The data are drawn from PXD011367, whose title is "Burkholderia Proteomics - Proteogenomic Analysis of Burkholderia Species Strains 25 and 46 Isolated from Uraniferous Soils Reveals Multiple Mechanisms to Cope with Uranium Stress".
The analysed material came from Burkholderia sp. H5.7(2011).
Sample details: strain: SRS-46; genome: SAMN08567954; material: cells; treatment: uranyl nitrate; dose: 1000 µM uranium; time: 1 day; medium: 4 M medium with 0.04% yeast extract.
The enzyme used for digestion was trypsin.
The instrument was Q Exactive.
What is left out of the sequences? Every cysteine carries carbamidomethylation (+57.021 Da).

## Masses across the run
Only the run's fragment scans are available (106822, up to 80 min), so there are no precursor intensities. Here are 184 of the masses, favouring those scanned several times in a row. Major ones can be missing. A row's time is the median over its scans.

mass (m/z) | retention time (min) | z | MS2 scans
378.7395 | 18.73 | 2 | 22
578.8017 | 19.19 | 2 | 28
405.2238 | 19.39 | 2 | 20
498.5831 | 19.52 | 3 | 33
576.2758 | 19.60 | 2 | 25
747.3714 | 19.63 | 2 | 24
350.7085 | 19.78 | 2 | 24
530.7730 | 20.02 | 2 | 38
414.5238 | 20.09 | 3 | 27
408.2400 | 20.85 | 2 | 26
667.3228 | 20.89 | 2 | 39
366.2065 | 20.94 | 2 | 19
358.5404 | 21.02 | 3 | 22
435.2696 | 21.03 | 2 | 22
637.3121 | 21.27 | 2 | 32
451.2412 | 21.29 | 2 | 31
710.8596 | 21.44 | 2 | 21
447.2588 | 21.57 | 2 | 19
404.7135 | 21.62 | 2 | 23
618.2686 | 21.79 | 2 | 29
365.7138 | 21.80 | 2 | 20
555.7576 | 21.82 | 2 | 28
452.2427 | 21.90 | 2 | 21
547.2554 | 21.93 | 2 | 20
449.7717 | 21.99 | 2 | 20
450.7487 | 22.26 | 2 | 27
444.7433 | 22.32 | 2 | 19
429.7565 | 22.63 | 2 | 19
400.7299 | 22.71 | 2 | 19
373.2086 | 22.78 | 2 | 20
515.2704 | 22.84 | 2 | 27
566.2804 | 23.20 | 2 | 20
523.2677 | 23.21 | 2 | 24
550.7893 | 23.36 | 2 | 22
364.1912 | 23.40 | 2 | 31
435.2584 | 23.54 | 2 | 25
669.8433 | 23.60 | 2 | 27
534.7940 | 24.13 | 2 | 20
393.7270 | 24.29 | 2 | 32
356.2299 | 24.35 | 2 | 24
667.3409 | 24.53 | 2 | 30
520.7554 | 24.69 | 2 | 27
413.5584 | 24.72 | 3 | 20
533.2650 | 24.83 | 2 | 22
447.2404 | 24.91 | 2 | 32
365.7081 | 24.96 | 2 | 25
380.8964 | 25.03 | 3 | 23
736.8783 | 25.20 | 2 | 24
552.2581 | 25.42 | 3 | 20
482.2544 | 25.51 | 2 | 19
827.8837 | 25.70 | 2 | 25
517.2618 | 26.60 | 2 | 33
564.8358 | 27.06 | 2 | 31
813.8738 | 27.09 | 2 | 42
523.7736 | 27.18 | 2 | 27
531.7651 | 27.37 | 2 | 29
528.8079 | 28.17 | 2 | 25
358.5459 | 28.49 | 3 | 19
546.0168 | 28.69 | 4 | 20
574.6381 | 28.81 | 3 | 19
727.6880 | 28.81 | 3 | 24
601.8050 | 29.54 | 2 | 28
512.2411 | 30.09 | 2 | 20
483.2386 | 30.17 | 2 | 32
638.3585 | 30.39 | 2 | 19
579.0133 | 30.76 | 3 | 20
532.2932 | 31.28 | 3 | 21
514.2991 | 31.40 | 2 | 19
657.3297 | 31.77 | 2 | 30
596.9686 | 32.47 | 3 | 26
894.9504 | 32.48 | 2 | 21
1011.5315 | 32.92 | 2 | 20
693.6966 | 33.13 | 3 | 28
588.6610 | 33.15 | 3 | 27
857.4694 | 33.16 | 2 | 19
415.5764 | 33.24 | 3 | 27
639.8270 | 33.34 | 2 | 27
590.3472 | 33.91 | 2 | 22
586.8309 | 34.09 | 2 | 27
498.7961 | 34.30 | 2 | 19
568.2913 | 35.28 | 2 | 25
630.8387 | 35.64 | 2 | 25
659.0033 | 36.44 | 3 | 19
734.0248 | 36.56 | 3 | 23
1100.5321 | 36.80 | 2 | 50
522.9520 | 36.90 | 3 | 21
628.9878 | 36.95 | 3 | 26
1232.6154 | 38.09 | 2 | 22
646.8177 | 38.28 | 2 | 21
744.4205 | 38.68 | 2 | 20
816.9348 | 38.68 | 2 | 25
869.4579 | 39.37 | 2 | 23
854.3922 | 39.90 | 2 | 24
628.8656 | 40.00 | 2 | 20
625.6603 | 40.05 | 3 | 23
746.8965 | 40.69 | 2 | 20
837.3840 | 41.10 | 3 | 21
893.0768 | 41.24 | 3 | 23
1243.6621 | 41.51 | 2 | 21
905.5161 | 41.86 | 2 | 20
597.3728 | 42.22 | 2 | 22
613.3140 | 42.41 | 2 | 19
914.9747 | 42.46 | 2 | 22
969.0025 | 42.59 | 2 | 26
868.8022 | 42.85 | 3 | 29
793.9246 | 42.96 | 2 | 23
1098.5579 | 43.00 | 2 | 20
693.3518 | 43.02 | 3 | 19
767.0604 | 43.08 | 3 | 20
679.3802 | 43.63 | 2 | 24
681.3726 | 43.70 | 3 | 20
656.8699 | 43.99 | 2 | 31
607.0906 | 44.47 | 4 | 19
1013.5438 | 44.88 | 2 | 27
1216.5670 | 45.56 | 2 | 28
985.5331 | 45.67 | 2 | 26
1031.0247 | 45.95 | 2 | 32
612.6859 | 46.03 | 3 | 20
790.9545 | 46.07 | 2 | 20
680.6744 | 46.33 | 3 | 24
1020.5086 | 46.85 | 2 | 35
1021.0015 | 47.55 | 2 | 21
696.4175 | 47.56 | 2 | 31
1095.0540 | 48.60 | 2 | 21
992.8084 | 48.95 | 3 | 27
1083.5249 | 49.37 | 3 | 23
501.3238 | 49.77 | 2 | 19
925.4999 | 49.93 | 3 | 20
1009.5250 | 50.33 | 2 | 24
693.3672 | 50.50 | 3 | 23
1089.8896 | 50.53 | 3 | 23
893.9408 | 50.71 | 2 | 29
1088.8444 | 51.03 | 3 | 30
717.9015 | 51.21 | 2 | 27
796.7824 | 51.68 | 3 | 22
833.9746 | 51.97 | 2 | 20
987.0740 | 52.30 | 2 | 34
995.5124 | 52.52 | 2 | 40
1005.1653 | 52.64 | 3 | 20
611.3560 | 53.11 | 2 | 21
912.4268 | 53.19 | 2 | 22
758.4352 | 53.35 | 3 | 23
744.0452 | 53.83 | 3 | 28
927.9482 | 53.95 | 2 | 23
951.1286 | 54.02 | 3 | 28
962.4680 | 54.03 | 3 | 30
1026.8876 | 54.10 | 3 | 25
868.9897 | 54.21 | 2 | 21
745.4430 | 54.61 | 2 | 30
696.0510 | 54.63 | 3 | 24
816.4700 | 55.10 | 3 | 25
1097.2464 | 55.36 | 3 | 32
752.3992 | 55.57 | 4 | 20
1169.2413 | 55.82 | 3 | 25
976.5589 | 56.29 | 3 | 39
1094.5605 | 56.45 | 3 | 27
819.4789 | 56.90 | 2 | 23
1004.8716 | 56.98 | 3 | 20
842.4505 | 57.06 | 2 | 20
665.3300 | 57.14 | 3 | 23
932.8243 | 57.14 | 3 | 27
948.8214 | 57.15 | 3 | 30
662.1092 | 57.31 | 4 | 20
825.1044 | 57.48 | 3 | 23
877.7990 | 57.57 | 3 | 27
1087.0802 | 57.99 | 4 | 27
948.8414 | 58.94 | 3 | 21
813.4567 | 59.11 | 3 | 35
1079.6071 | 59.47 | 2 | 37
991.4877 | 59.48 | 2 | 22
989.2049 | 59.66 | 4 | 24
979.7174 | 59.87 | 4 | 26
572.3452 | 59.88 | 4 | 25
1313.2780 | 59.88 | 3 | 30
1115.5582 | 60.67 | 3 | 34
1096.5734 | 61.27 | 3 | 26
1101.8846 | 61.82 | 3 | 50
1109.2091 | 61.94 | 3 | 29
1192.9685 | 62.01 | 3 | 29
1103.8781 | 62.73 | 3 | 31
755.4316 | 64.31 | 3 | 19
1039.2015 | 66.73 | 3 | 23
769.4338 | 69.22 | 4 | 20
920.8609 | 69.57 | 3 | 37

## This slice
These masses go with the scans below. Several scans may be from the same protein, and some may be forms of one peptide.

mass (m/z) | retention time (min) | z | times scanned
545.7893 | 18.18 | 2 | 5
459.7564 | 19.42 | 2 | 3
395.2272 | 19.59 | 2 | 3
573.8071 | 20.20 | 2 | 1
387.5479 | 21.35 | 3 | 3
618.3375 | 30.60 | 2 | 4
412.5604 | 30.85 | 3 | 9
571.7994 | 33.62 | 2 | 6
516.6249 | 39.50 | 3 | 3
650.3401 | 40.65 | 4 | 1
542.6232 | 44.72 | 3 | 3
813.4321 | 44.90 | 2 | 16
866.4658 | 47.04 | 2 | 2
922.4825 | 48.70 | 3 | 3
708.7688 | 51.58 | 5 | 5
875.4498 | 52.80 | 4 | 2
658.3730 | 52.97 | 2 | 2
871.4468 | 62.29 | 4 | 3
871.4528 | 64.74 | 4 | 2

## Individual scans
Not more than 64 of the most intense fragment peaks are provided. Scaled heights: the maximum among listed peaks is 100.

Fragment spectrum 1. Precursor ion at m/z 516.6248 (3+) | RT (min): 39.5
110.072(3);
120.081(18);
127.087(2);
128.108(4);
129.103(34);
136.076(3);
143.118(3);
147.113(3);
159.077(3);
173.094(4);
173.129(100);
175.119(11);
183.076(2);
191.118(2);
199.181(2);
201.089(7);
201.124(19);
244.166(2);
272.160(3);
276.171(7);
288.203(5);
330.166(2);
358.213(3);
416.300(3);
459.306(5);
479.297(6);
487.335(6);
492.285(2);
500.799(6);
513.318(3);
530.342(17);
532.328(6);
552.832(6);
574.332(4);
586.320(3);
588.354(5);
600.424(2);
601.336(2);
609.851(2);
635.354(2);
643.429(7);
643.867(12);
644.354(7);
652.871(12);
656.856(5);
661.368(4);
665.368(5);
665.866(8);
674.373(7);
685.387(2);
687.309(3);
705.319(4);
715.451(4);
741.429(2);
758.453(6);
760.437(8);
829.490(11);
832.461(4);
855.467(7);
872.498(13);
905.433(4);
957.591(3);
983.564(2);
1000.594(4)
Suggested sequence: SIEAFKNDLAK[Carbamyl]IR, 90%
Labelled peaks: 120.081 is immonium F, 173.094 is internal EA-28, 173.129 is a2, 175.119 is y1, 183.076 is internal EA-18, 201.089 is internal EA, 201.124 is b2, 276.171 is internal FK, 288.203 is y2, 330.166 is b3, 459.306 is y3, 492.285 is y8-17^2, 500.799 is y8^2, 513.318 is y4-17, 530.342 is y4, 574.332 is y9^2, 601.336 is y10-17^2, 609.851 is y10^2, 643.429 is y5, 665.368 is y11-18^2, 665.866 is y11-17^2, 674.373 is y11^2, 741.429 is y6-17, 758.453 is y6, 855.467 is y7-17, 872.498 is y7, 905.433 is b8, 983.564 is y8-17, 1000.594 is y8

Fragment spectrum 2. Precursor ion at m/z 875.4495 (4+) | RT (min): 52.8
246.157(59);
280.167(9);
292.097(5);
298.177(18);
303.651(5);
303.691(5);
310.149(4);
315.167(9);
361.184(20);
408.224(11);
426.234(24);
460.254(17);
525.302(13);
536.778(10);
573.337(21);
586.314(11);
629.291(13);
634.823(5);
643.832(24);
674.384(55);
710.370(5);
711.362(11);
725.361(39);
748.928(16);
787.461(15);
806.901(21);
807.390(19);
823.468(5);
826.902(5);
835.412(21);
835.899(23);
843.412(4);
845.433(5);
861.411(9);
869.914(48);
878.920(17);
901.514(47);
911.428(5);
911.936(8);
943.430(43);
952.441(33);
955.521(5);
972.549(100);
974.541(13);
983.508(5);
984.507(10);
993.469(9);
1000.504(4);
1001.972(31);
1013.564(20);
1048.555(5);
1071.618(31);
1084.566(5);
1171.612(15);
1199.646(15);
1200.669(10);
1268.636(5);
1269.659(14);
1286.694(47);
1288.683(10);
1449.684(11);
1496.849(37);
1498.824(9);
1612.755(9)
Suggested sequence: AHTGLLDHVQVDYYGSM[Oxidation]VPISQVANLTLVDAR, 99%
Labelled peaks: 246.157 is y2, 280.167 is internal PIS-18, 292.097 is internal GSM[Oxidation], 298.177 is internal PIS, 310.149 is b3, 315.167 is internal SQV, 361.184 is y3, 426.234 is internal PISQ, 460.254 is y4, 525.302 is internal PISQV, 536.778 is b10^2, 573.337 is y5, 586.314 is b11^2, 634.823 is b12-18^2, 643.832 is b12^2, 674.384 is y6, 725.361 is b13^2, 748.928 is y14^2, 787.461 is y7, 806.901 is b14^2, 826.902 is b15-17^2, 835.412 is b15^2, 845.433 is b8, 869.914 is b16-18^2, 878.920 is b16^2, 901.514 is y8, 943.430 is b17-18^2, 952.441 is b17^2, 955.521 is y9-17, 972.549 is y9, 993.469 is b18-17^2, 1001.972 is b18^2, 1071.618 is y10, 1171.612 is b11, 1268.636 is b12-18, 1269.659 is y12-17, 1286.694 is y12, 1496.849 is y14, 1612.755 is b14

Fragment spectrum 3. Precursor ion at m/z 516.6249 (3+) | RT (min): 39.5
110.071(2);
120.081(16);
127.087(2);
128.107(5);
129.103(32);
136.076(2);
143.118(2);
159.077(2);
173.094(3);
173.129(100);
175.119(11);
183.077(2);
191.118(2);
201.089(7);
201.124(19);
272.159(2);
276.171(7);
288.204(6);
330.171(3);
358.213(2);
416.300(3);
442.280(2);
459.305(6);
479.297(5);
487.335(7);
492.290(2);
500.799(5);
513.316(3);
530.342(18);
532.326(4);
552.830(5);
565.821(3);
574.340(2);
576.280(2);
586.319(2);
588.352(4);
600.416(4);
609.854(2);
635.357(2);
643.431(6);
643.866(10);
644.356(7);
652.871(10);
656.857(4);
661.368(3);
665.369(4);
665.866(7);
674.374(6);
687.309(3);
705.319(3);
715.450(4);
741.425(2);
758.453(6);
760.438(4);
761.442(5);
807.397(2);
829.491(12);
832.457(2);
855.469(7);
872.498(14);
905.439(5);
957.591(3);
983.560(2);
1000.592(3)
Same precursor as scan 1 and at about the same time. The peaks in common include that scan's y5, y6, y7, y8, y8^2, y9^2, y10^2 and y11^2.
Suggested sequence: SIEAFKNDLAK[Carbamyl]IR, 90%
Labelled peaks: 120.081 is immonium F, 173.094 is internal EA-28, 173.129 is a2, 175.119 is y1, 183.077 is internal EA-18, 201.089 is internal EA, 201.124 is b2, 276.171 is internal FK, 288.204 is y2, 330.171 is b3, 442.280 is y3-17, 459.305 is y3, 492.290 is y8-17^2, 500.799 is y8^2, 513.316 is y4-17, 530.342 is y4, 565.821 is y9-17^2, 574.340 is y9^2, 609.854 is y10^2, 643.431 is y5, 665.369 is y11-18^2, 665.866 is y11-17^2, 674.374 is y11^2, 741.425 is y6-17, 758.453 is y6, 855.469 is y7-17, 872.498 is y7, 905.439 is b8, 983.560 is y8-17, 1000.592 is y8

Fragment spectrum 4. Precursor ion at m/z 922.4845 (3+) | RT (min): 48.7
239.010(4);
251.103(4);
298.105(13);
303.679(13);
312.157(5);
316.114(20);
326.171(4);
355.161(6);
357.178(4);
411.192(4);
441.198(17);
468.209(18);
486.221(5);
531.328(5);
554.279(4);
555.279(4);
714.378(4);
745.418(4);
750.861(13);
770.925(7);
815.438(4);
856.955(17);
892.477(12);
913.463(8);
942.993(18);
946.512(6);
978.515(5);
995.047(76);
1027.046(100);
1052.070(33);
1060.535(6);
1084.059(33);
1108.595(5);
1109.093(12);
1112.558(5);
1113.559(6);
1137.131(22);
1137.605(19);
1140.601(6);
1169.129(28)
Suggested sequence: EADLGLNPATAGDLIRVPM[Oxidation]PALTEER, 90%
Labelled peaks: 298.105 is b3-18, 316.114 is b3, 357.178 is internal ADLG, 411.192 is b4-18, 468.209 is b5-18, 486.221 is b5, 714.378 is y12^2, 770.925 is y13^2, 815.438 is y7, 856.955 is y15^2, 892.477 is y16^2, 942.993 is y17^2, 946.512 is y18-64^2, 978.515 is y18^2, 995.047 is y19-64^2, 1027.046 is y19^2, 1052.070 is y20-64^2, 1084.059 is y20^2, 1140.601 is y21^2, 1169.129 is y22^2

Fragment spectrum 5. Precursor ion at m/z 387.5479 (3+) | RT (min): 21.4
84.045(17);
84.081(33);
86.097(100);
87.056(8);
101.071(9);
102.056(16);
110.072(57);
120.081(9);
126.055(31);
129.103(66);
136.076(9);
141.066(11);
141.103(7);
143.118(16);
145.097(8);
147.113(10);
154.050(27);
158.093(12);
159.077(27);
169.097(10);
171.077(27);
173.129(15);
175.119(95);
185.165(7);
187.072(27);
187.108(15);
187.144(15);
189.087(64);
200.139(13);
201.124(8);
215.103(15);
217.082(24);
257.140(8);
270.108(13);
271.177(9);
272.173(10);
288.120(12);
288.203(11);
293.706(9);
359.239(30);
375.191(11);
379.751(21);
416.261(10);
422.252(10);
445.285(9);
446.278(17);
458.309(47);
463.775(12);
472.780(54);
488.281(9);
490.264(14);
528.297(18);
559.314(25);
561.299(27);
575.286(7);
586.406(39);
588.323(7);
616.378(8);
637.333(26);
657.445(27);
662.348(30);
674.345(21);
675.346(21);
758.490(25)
Suggested sequence: SEGETAKVAIR, 99%
Labelled peaks: 84.045 is immonium E-18, 84.081 is immonium K-17, 86.097 is immonium L/I, 102.056 is immonium E, 158.093 is y1-17, 159.077 is internal EG-28, 175.119 is y1, 187.072 is internal EG, 189.087 is a2, 200.139 is internal AK, 217.082 is b2, 270.108 is internal GET-18, 271.177 is y2-17, 288.120 is internal GET, 288.203 is y2, 293.706 is y5^2, 359.239 is y3, 379.751 is y7^2, 458.309 is y4, 463.775 is y9-18^2, 472.780 is y9^2, 528.297 is y10-18^2, 586.406 is y5, 657.445 is y6, 758.490 is y7

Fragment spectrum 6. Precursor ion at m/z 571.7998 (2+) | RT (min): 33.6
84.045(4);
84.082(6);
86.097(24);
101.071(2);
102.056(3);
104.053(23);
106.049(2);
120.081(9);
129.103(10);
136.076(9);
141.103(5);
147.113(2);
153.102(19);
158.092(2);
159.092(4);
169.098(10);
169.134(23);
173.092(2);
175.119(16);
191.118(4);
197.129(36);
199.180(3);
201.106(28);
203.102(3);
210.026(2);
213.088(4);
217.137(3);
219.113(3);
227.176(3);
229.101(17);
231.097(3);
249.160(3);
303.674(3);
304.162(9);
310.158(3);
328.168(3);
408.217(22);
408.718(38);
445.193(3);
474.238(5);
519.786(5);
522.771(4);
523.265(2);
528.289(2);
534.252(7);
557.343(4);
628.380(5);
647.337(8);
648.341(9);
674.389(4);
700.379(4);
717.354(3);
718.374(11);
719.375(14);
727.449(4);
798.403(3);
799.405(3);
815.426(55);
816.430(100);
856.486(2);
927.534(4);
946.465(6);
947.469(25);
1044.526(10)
Suggested sequence: VPMPALTEER, 99%
Labelled peaks: 84.045 is immonium E-18, 86.097 is immonium L/I, 102.056 is immonium E, 104.053 is immonium M, 158.092 is y1-17, 169.134 is a2, 175.119 is y1, 197.129 is b2, 304.162 is y2, 310.158 is b3-18, 328.168 is b3, 408.217 is y7^2, 534.252 is y4, 647.337 is y5, 718.374 is y6, 798.403 is y7-17, 815.426 is y7, 946.465 is y8

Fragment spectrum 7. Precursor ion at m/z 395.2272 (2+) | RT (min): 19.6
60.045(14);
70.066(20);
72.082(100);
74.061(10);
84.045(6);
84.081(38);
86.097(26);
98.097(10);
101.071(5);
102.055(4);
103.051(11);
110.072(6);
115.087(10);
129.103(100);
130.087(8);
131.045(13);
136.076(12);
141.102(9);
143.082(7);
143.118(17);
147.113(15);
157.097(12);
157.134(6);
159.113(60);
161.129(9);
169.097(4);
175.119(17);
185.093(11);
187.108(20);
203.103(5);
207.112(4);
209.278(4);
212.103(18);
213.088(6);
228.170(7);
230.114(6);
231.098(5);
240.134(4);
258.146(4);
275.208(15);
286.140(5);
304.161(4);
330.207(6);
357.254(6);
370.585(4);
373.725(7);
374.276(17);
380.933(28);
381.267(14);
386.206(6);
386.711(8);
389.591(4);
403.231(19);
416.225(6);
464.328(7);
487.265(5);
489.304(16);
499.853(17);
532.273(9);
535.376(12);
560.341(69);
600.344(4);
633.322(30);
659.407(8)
Suggested sequence: [Carbamyl]-SVADVKK, 90%
Labelled peaks: 60.045 is immonium S, 72.082 is immonium V, 84.081 is immonium K-17, 103.051 is a1, 129.103 is y1-18, 130.087 is y1-17, 131.045 is b1, 147.113 is y1, 212.103 is b2-18, 230.114 is b2, 275.208 is y2, 286.140 is internal VAD, 330.207 is y6^2, 357.254 is y3-17, 374.276 is y3, 386.711 is precursor-17^2, 489.304 is y4, 560.341 is y5, 659.407 is y6

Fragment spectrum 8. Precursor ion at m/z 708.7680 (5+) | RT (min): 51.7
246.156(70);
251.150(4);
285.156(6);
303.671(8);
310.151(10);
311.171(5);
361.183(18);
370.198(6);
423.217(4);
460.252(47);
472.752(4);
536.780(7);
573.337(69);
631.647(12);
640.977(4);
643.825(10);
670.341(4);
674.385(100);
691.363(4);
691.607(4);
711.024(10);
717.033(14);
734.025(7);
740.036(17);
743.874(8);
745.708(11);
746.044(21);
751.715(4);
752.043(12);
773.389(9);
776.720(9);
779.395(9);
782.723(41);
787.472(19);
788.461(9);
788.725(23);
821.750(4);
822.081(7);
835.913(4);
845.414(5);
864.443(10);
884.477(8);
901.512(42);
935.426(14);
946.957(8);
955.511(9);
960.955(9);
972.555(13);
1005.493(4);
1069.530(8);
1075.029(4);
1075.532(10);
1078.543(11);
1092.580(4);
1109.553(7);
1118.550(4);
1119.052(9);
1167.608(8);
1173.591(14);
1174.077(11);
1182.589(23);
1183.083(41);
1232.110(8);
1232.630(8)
Suggested sequence: not identified

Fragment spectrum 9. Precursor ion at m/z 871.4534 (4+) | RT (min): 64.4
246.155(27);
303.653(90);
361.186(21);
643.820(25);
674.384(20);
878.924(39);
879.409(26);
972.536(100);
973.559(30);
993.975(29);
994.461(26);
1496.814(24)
Relative to scan 2, this peptide measures about 15.98 Da lighter. Shared peaks include scan 2's b12^2, b16^2, y2, y3, y6 and y9. Shifted by that mass, divided by the ion's charge: scan 2's b18^2 to 993.975.
Suggested sequence: AHTGLLDHVQVDYYGSMVPISQVANLTLVDAR, 60%
Labelled peaks: 246.155 is y2, 361.186 is y3, 643.820 is b12^2, 674.384 is y6, 878.924 is b16^2, 972.536 is y9, 993.975 is b18^2, 1496.814 is y14

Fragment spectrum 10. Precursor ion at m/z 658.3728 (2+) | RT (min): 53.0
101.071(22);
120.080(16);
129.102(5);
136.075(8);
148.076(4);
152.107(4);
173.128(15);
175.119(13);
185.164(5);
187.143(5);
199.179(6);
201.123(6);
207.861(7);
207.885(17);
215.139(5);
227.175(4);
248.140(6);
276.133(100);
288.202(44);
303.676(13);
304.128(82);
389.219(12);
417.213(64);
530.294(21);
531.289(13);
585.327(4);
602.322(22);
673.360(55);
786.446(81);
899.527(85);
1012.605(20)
Suggested sequence: unknown

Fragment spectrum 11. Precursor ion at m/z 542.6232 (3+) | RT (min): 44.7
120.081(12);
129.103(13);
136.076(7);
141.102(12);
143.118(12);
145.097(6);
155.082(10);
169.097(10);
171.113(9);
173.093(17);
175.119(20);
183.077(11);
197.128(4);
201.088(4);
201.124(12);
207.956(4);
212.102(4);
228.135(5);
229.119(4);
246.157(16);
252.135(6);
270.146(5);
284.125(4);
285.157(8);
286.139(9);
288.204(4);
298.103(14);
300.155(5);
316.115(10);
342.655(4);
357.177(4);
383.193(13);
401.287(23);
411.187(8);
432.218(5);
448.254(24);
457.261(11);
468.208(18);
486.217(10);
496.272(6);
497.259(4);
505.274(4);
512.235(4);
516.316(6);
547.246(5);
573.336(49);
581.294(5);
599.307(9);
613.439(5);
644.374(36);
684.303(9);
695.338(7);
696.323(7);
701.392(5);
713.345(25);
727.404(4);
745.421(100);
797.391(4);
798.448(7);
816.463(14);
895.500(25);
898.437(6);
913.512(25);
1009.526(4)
Compared with scan 4, the neutral mass is about 1139.58 Da lighter. The peaks in common include that scan's b3 and b5. Shifted by that mass, divided by the ion's charge: scan 4's y19^2 to 457.261 (y9^2 here).
Suggested sequence: EADLGLNPATAGDLIR, 99%
Labelled peaks: 141.102 is internal PA-28, 143.118 is internal LG-28, 169.097 is internal PA, 171.113 is internal LG, 173.093 is a2, 175.119 is y1, 183.077 is b2-18, 201.088 is b2, 201.124 is internal DL-28, 212.102 is internal NP, 228.135 is internal LN, 229.119 is internal DL, 252.135 is internal PAT-18, 270.146 is internal PAT, 285.157 is internal GLN, 286.139 is internal DLG, 288.204 is y2, 298.103 is b3-18, 300.155 is internal ADL, 316.115 is b3, 357.177 is internal ADLG, 401.287 is y3, 411.187 is b4-18, 448.254 is y9-18^2, 457.261 is y9^2, 468.208 is b5-18, 486.217 is b5, 505.274 is y10-18^2, 516.316 is y4, 573.336 is y5, 581.294 is b6-18, 599.307 is b6, 644.374 is y6, 695.338 is b7-18, 696.323 is b7-17, 713.345 is b7, 727.404 is y7-18, 745.421 is y7, 798.448 is y8-18, 816.463 is y8, 895.500 is y9-18, 913.512 is y9

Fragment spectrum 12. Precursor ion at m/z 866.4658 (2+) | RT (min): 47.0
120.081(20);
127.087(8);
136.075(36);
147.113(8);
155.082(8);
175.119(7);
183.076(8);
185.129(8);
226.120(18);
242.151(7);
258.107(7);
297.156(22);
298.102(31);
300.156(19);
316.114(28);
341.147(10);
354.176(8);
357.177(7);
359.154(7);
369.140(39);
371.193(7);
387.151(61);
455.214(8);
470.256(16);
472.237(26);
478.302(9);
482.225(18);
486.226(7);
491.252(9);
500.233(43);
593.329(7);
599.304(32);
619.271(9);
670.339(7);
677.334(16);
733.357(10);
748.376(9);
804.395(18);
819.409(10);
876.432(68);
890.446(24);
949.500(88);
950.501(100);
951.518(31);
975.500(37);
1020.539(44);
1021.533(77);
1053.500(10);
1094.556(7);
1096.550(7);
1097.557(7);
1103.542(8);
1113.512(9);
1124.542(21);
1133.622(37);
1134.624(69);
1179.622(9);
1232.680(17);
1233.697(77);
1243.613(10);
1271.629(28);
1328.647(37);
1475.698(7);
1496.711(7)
Suggested sequence: EADAIVIAPASTDFLAK, 99%
Labelled peaks: 120.081 is immonium F, 147.113 is y1, 183.076 is b2-18, 258.107 is internal ADA, 298.102 is b3-18, 300.156 is internal DAI, 316.114 is b3, 357.177 is internal PAST, 359.154 is a4, 369.140 is b4-18, 371.193 is internal ADAI, 387.151 is b4, 472.237 is a5, 478.302 is y4, 482.225 is b5-18, 500.233 is b5, 593.329 is y5, 599.304 is b6, 619.271 is internal PASTDF, 949.500 is y9, 950.501 is y9+i, 951.518 is b10, 1020.539 is y10, 1133.622 is y11, 1232.680 is y12

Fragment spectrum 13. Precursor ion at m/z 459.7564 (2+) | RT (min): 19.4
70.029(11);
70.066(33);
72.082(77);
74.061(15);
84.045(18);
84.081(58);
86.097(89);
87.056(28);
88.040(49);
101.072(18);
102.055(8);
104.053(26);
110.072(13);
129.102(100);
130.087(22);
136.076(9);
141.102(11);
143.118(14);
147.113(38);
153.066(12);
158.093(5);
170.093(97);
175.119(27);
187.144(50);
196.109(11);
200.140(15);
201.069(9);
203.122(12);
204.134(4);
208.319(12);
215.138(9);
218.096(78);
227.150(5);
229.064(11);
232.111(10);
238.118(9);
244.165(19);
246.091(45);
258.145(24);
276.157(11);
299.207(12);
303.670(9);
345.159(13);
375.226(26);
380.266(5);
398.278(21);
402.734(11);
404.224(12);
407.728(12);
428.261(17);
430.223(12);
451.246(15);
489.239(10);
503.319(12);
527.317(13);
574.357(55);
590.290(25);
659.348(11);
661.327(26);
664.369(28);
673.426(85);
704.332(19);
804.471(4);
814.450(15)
Suggested sequence: NMVAKVEK, 99%
Labelled peaks: 72.082 is immonium V, 84.045 is immonium E-18, 84.081 is immonium K-17, 87.056 is a1, 102.055 is immonium E, 104.053 is immonium M, 129.102 is y1-18, 130.087 is y1-17, 147.113 is y1, 218.096 is a2, 229.064 is b2-17, 246.091 is b2, 258.145 is y2-18, 276.157 is y2, 299.207 is internal VAK, 345.159 is b3, 375.226 is y3, 398.278 is internal VAKV, 402.734 is y7^2, 451.246 is precursor-17^2, 503.319 is y4, 574.357 is y5, 673.426 is y6, 804.471 is y7

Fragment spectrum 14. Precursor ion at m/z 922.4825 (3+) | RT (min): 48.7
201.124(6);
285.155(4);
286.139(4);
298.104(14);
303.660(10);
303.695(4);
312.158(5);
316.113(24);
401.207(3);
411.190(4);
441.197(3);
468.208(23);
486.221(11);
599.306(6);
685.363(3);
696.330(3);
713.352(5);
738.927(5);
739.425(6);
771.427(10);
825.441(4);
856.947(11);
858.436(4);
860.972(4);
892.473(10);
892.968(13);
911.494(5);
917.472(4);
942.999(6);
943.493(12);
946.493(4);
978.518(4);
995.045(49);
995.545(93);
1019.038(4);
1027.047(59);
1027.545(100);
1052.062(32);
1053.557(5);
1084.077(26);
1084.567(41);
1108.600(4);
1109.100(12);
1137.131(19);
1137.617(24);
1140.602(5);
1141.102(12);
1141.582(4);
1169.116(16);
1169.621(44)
Suggested sequence: no reliable match

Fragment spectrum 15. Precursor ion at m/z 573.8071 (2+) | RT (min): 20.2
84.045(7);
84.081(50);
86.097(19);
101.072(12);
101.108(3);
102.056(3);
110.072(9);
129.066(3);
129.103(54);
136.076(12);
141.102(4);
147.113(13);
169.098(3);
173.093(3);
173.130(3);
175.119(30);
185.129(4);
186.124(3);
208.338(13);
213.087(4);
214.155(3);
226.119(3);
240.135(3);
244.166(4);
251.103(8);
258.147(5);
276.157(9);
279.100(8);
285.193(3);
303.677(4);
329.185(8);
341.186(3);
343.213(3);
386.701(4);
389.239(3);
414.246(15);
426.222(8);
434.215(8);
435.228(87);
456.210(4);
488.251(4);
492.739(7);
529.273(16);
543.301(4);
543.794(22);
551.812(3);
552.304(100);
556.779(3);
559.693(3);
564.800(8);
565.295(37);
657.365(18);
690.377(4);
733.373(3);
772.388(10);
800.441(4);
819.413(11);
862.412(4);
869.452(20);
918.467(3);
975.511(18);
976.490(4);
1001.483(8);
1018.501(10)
Suggested sequence: KGVEQK[Carbamyl]MQR, 75%
Labelled peaks: 84.045 is immonium E-18, 84.081 is immonium K-17, 101.072 is immonium Q, 101.108 is a1, 102.056 is immonium E, 169.098 is b2-17, 175.119 is y1, 186.124 is b2, 285.193 is b3, 434.215 is y3, 564.800 is precursor-18^2, 565.295 is precursor-17^2, 733.373 is y5, 862.412 is y6, 1001.483 is y8-17, 1018.501 is y8

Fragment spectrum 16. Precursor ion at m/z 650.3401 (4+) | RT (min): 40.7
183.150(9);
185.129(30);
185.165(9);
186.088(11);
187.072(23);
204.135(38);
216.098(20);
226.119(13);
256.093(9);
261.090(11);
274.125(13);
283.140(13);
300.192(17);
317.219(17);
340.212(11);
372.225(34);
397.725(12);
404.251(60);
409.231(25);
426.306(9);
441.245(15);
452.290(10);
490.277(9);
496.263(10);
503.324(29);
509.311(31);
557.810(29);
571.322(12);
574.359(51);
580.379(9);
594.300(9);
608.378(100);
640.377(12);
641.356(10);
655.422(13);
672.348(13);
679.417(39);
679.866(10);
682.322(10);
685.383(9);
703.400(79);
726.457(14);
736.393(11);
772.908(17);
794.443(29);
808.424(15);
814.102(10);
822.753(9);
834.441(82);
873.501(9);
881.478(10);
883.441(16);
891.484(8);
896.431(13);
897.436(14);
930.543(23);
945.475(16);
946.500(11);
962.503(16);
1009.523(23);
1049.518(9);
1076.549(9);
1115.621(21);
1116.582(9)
Suggested sequence: no reliable match

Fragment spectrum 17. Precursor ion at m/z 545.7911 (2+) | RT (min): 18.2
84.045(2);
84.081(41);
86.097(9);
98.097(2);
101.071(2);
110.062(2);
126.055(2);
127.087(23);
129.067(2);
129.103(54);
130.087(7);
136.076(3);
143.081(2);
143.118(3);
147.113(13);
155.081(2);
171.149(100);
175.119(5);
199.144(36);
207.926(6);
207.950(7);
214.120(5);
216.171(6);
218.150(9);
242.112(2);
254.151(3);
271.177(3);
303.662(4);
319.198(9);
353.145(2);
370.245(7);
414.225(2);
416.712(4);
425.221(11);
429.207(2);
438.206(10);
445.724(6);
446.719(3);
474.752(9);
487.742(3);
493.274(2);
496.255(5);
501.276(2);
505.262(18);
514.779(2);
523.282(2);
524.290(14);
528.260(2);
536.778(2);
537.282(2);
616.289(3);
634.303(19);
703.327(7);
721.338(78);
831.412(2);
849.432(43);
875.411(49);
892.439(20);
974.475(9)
Suggested sequence: VVK[Carbamyl]SEGETAK, 85%
Labelled peaks: 84.045 is immonium E-18, 84.081 is immonium K-17, 129.103 is y1-18, 130.087 is y1-17, 147.113 is y1, 171.149 is a2, 199.144 is b2, 218.150 is y2, 271.177 is internal VK[Carbamyl], 319.198 is y3, 370.245 is b3, 438.206 is y8-17^2, 446.719 is y8^2, 487.742 is y9-17^2, 496.255 is y9^2, 505.262 is y5, 537.282 is precursor-17^2, 616.289 is y6-18, 634.303 is y6, 703.327 is y7-18, 721.338 is y7, 875.411 is y8-17, 892.439 is y8, 974.475 is y9-17

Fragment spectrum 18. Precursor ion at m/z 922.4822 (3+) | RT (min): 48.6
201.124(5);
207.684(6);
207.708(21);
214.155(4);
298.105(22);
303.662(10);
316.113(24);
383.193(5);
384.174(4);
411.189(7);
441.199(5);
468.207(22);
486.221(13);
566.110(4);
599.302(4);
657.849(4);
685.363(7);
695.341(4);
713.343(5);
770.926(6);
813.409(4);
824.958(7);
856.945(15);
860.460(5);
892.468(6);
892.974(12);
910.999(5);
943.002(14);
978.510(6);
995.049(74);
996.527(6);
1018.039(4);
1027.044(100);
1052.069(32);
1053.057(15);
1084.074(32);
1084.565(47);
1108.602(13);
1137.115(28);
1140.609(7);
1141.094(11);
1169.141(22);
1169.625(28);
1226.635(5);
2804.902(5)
Same precursor as scan 4 and at about the same time. The peaks in common include that scan's y13^2, y15^2, y16^2, y17^2, y18^2, y19^2, y20^2 and y21^2.
Suggested sequence: EADLGLNPATAGDLIRVPM[Oxidation]PALTEER, 90%
Labelled peaks: 298.105 is b3-18, 316.113 is b3, 411.189 is b4-18, 468.207 is b5-18, 486.221 is b5, 599.302 is b6, 657.849 is y11^2, 695.341 is b7-18, 713.343 is b7, 770.926 is y13^2, 824.958 is y15-64^2, 856.945 is y15^2, 892.468 is y16^2, 892.974 is y16^2+i, 910.999 is y17-64^2, 943.002 is y17^2, 978.510 is y18^2, 1018.039 is y19-18^2, 1027.044 is y19^2, 1084.074 is y20^2, 1108.602 is y21-64^2, 1140.609 is y21^2

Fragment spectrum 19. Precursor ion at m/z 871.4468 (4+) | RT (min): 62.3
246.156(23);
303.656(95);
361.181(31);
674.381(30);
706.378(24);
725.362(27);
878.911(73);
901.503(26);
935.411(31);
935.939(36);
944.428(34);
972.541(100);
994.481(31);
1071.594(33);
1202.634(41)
Relative to scan 2, the neutral mass is about 16.01 Da lighter. Shared peaks include scan 2's b13^2, b16^2, y2, y3, y6, y8, y9 and y10. Moved by the same mass, divided by the ion's charge: scan 2's b17^2 to 944.428.
Suggested sequence: AHTGLLDHVQVDYYGSMVPISQVANLTLVDAR, 90%
Labelled peaks: 246.156 is y2, 361.181 is y3, 674.381 is y6, 725.362 is b13^2, 878.911 is b16^2, 901.503 is y8, 944.428 is b17^2, 972.541 is y9, 1071.594 is y10

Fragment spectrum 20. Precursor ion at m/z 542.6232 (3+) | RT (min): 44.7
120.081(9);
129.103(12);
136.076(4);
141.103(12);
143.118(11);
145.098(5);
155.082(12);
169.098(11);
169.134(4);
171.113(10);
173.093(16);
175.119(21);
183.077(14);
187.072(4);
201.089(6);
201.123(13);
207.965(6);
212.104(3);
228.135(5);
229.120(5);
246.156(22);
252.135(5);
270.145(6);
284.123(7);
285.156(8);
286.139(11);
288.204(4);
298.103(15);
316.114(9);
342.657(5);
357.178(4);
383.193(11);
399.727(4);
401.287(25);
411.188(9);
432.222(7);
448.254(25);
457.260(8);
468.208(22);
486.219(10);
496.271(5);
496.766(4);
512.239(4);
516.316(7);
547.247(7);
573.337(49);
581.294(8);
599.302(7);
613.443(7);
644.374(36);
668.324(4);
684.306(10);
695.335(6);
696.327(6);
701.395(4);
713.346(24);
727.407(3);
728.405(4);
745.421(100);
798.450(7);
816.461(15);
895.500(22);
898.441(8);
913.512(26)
The same precursor as scan 11 and at about the same time. The peaks in common include that scan's y3, y4, y5, y6, y7, y8, y9 and y9^2.
Suggested sequence: EADLGLNPATAGDLIR, 99%
Labelled peaks: 141.103 is internal PA-28, 143.118 is internal LG-28, 169.098 is internal PA, 171.113 is internal LG, 173.093 is a2, 175.119 is y1, 183.077 is b2-18, 187.072 is internal AD, 201.089 is b2, 201.123 is internal DL-28, 212.104 is internal NP, 228.135 is internal LN, 229.120 is internal DL, 252.135 is internal PAT-18, 270.145 is internal PAT, 285.156 is internal GLN, 286.139 is internal DLG, 288.204 is y2, 298.103 is b3-18, 316.114 is b3, 357.178 is internal ADLG, 399.727 is y8-18^2, 401.287 is y3, 411.188 is b4-18, 448.254 is y9-18^2, 457.260 is y9^2, 468.208 is b5-18, 486.219 is b5, 516.316 is y4, 573.337 is y5, 581.294 is b6-18, 599.302 is b6, 644.374 is y6, 695.335 is b7-18, 696.327 is b7-17, 713.346 is b7, 727.407 is y7-18, 745.421 is y7, 798.450 is y8-18, 816.461 is y8, 895.500 is y9-18, 913.512 is y9

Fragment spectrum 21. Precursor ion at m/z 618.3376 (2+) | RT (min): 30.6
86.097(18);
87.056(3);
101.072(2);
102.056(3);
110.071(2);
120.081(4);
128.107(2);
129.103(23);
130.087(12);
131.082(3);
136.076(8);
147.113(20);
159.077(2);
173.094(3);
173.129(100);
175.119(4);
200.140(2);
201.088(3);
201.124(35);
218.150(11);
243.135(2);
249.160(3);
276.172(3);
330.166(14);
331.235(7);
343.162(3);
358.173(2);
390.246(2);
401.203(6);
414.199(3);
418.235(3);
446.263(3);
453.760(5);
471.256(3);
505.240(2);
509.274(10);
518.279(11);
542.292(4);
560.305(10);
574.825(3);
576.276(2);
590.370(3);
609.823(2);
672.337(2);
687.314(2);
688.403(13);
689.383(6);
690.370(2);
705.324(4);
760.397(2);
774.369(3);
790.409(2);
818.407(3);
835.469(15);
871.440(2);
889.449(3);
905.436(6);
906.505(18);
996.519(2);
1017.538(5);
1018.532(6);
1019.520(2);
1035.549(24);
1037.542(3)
Relative to scan 1, the neutral mass is about 312.19 Da lighter. The peaks in common include scan 1's b2, b3 and b8. Moved by the same mass: scan 1's y3 to 147.113 (y1 here), y4 to 218.150 (y2 here), y5 to 331.235 (y3 here), y6 to 446.263 (y4 here), y7 to 560.305 (y5 here).
Suggested sequence: SIEAFKNDLAK, 99%
Labelled peaks: 86.097 is immonium L/I, 87.056 is immonium N, 102.056 is immonium E, 120.081 is immonium F, 129.103 is y1-18, 130.087 is y1-17, 147.113 is y1, 173.094 is internal EA-28, 173.129 is a2, 200.140 is y2-18, 201.088 is internal EA, 201.124 is b2, 218.150 is y2, 243.135 is internal IE, 276.172 is internal FK, 330.166 is b3, 331.235 is y3, 343.162 is internal NDL, 358.173 is internal KND, 401.203 is b4, 414.199 is internal NDLA, 418.235 is y7^2, 446.263 is y4, 453.760 is y8^2, 471.256 is internal KNDL, 505.240 is internal FKND, 509.274 is y9-18^2, 518.279 is y9^2, 542.292 is y5-18, 560.305 is y5, 574.825 is y10^2, 609.823 is precursor-17^2, 688.403 is y6, 790.409 is b7, 835.469 is y7, 905.436 is b8, 906.505 is y8, 1017.538 is y9-18, 1018.532 is b9, 1035.549 is y9

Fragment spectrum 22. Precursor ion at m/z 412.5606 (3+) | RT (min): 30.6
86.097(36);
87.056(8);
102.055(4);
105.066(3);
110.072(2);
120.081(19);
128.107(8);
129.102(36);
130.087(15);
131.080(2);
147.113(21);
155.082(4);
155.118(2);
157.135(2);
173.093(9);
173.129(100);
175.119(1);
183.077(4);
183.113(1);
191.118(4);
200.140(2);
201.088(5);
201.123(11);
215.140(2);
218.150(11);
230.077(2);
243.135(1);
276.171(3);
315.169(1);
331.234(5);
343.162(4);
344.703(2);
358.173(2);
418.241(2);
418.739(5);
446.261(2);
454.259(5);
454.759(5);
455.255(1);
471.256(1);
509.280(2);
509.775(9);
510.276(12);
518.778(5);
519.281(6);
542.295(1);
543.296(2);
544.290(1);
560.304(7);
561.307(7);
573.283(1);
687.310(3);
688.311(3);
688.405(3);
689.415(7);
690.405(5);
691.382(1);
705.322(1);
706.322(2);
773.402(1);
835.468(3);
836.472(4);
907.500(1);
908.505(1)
Same neutral mass as scan 21, in a different charge state and at about the same time. The peaks in common include that scan's y1, y2, y3, y4, y5, y6, y7 and y7^2.
Suggested sequence: SIEAFKNDLAK, 99%
Labelled peaks: 86.097 is immonium L/I, 87.056 is immonium N, 102.055 is immonium E, 120.081 is immonium F, 129.102 is y1-18, 130.087 is y1-17, 147.113 is y1, 173.093 is internal EA-28, 173.129 is a2, 183.077 is internal EA-18, 183.113 is b2-18, 200.140 is y2-18, 201.088 is internal EA, 201.123 is b2, 215.140 is internal IE-28, 218.150 is y2, 230.077 is internal ND, 243.135 is internal IE, 276.171 is internal FK, 331.234 is y3, 343.162 is internal NDL, 344.703 is y6^2, 358.173 is internal KND, 418.241 is y7^2, 446.261 is y4, 471.256 is internal KNDL, 542.295 is y5-18, 560.304 is y5, 688.405 is y6, 835.468 is y7

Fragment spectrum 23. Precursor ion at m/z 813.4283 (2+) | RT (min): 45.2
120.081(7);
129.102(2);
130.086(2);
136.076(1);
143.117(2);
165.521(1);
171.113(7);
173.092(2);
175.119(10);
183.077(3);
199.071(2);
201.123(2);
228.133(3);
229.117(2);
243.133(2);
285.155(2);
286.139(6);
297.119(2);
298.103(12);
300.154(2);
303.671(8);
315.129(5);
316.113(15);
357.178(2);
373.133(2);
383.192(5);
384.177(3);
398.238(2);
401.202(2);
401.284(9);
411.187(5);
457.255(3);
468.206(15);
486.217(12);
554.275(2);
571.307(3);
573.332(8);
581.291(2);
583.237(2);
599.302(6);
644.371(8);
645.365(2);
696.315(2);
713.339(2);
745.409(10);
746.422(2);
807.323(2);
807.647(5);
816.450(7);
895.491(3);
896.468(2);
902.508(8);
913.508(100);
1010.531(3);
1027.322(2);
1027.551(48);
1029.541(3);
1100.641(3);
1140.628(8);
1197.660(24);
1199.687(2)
The same neutral mass as scan 11, at another charge and at about the same time. The peaks in common include that scan's y1, y3, y5, y6, y7, y8, y9 and y9^2.
Suggested sequence: EADLGLNPATAGDLIR, 99%
Labelled peaks: 143.117 is internal LG-28, 171.113 is internal LG, 173.092 is a2, 175.119 is y1, 183.077 is b2-18, 201.123 is internal DL-28, 228.133 is internal LN, 229.117 is internal DL, 285.155 is internal GLN, 286.139 is internal DLG, 298.103 is b3-18, 300.154 is internal ADL, 316.113 is b3, 398.238 is internal LGLN, 401.284 is y3, 411.187 is b4-18, 457.255 is y9^2, 468.206 is b5-18, 486.217 is b5, 571.307 is a6, 573.332 is y5, 581.291 is b6-18, 599.302 is b6, 644.371 is y6, 696.315 is b7-17, 713.339 is b7, 745.409 is y7, 816.450 is y8, 895.491 is y9-18, 896.468 is y9-17, 913.508 is y9, 1010.531 is y10-17, 1027.551 is y10, 1140.628 is y11, 1197.660 is y12

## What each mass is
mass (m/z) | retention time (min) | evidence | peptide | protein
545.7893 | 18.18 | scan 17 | VVK[Carbamyl]SEGETAK | frr
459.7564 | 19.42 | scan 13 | NMVAKVEK | frr
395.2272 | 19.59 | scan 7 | [Carbamyl]-SVADVKK | frr
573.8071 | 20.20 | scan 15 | KGVEQK[Carbamyl]MQR (uncertain) | frr, if the peptide is right
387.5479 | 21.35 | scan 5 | SEGETAKVAIR | frr
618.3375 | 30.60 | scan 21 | SIEAFKNDLAK | frr
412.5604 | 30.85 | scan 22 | SIEAFKNDLAK | frr
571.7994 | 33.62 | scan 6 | VPMPALTEER | frr
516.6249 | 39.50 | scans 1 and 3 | SIEAFKNDLAK[Carbamyl]IR | frr
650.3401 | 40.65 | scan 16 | unassigned | -
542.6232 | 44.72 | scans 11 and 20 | EADLGLNPATAGDLIR | frr
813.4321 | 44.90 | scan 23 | EADLGLNPATAGDLIR | frr
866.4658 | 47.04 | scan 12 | EADAIVIAPASTDFLAK | coaBC
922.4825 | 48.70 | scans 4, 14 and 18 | EADLGLNPATAGDLIRVPM[Oxidation]PALTEER | frr
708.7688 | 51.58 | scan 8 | unassigned | -
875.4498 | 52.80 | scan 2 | AHTGLLDHVQVDYYGSM[Oxidation]VPISQVANLTLVDAR | frr
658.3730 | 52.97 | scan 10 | unassigned | -
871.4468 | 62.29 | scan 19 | AHTGLLDHVQVDYYGSMVPISQVANLTLVDAR | frr
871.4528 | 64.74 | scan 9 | AHTGLLDHVQVDYYGSMVPISQVANLTLVDAR (uncertain) | frr, if the peptide is right

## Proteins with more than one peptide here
- Scans 1, 2, 3, 4, 5, 6, 7, 11, 13, 17, 18, 19, 20, 21, 22 and 23: 10 peptides of Ribosome-recycling factor (frr, A0AAW3N901, Burkholderia ubonensis). These scans cover residues 2-8, 17-29, 33-64, 74-81, 85-110 and 117-130 of its 186 residues. Scans 9 and 15 may belong here too.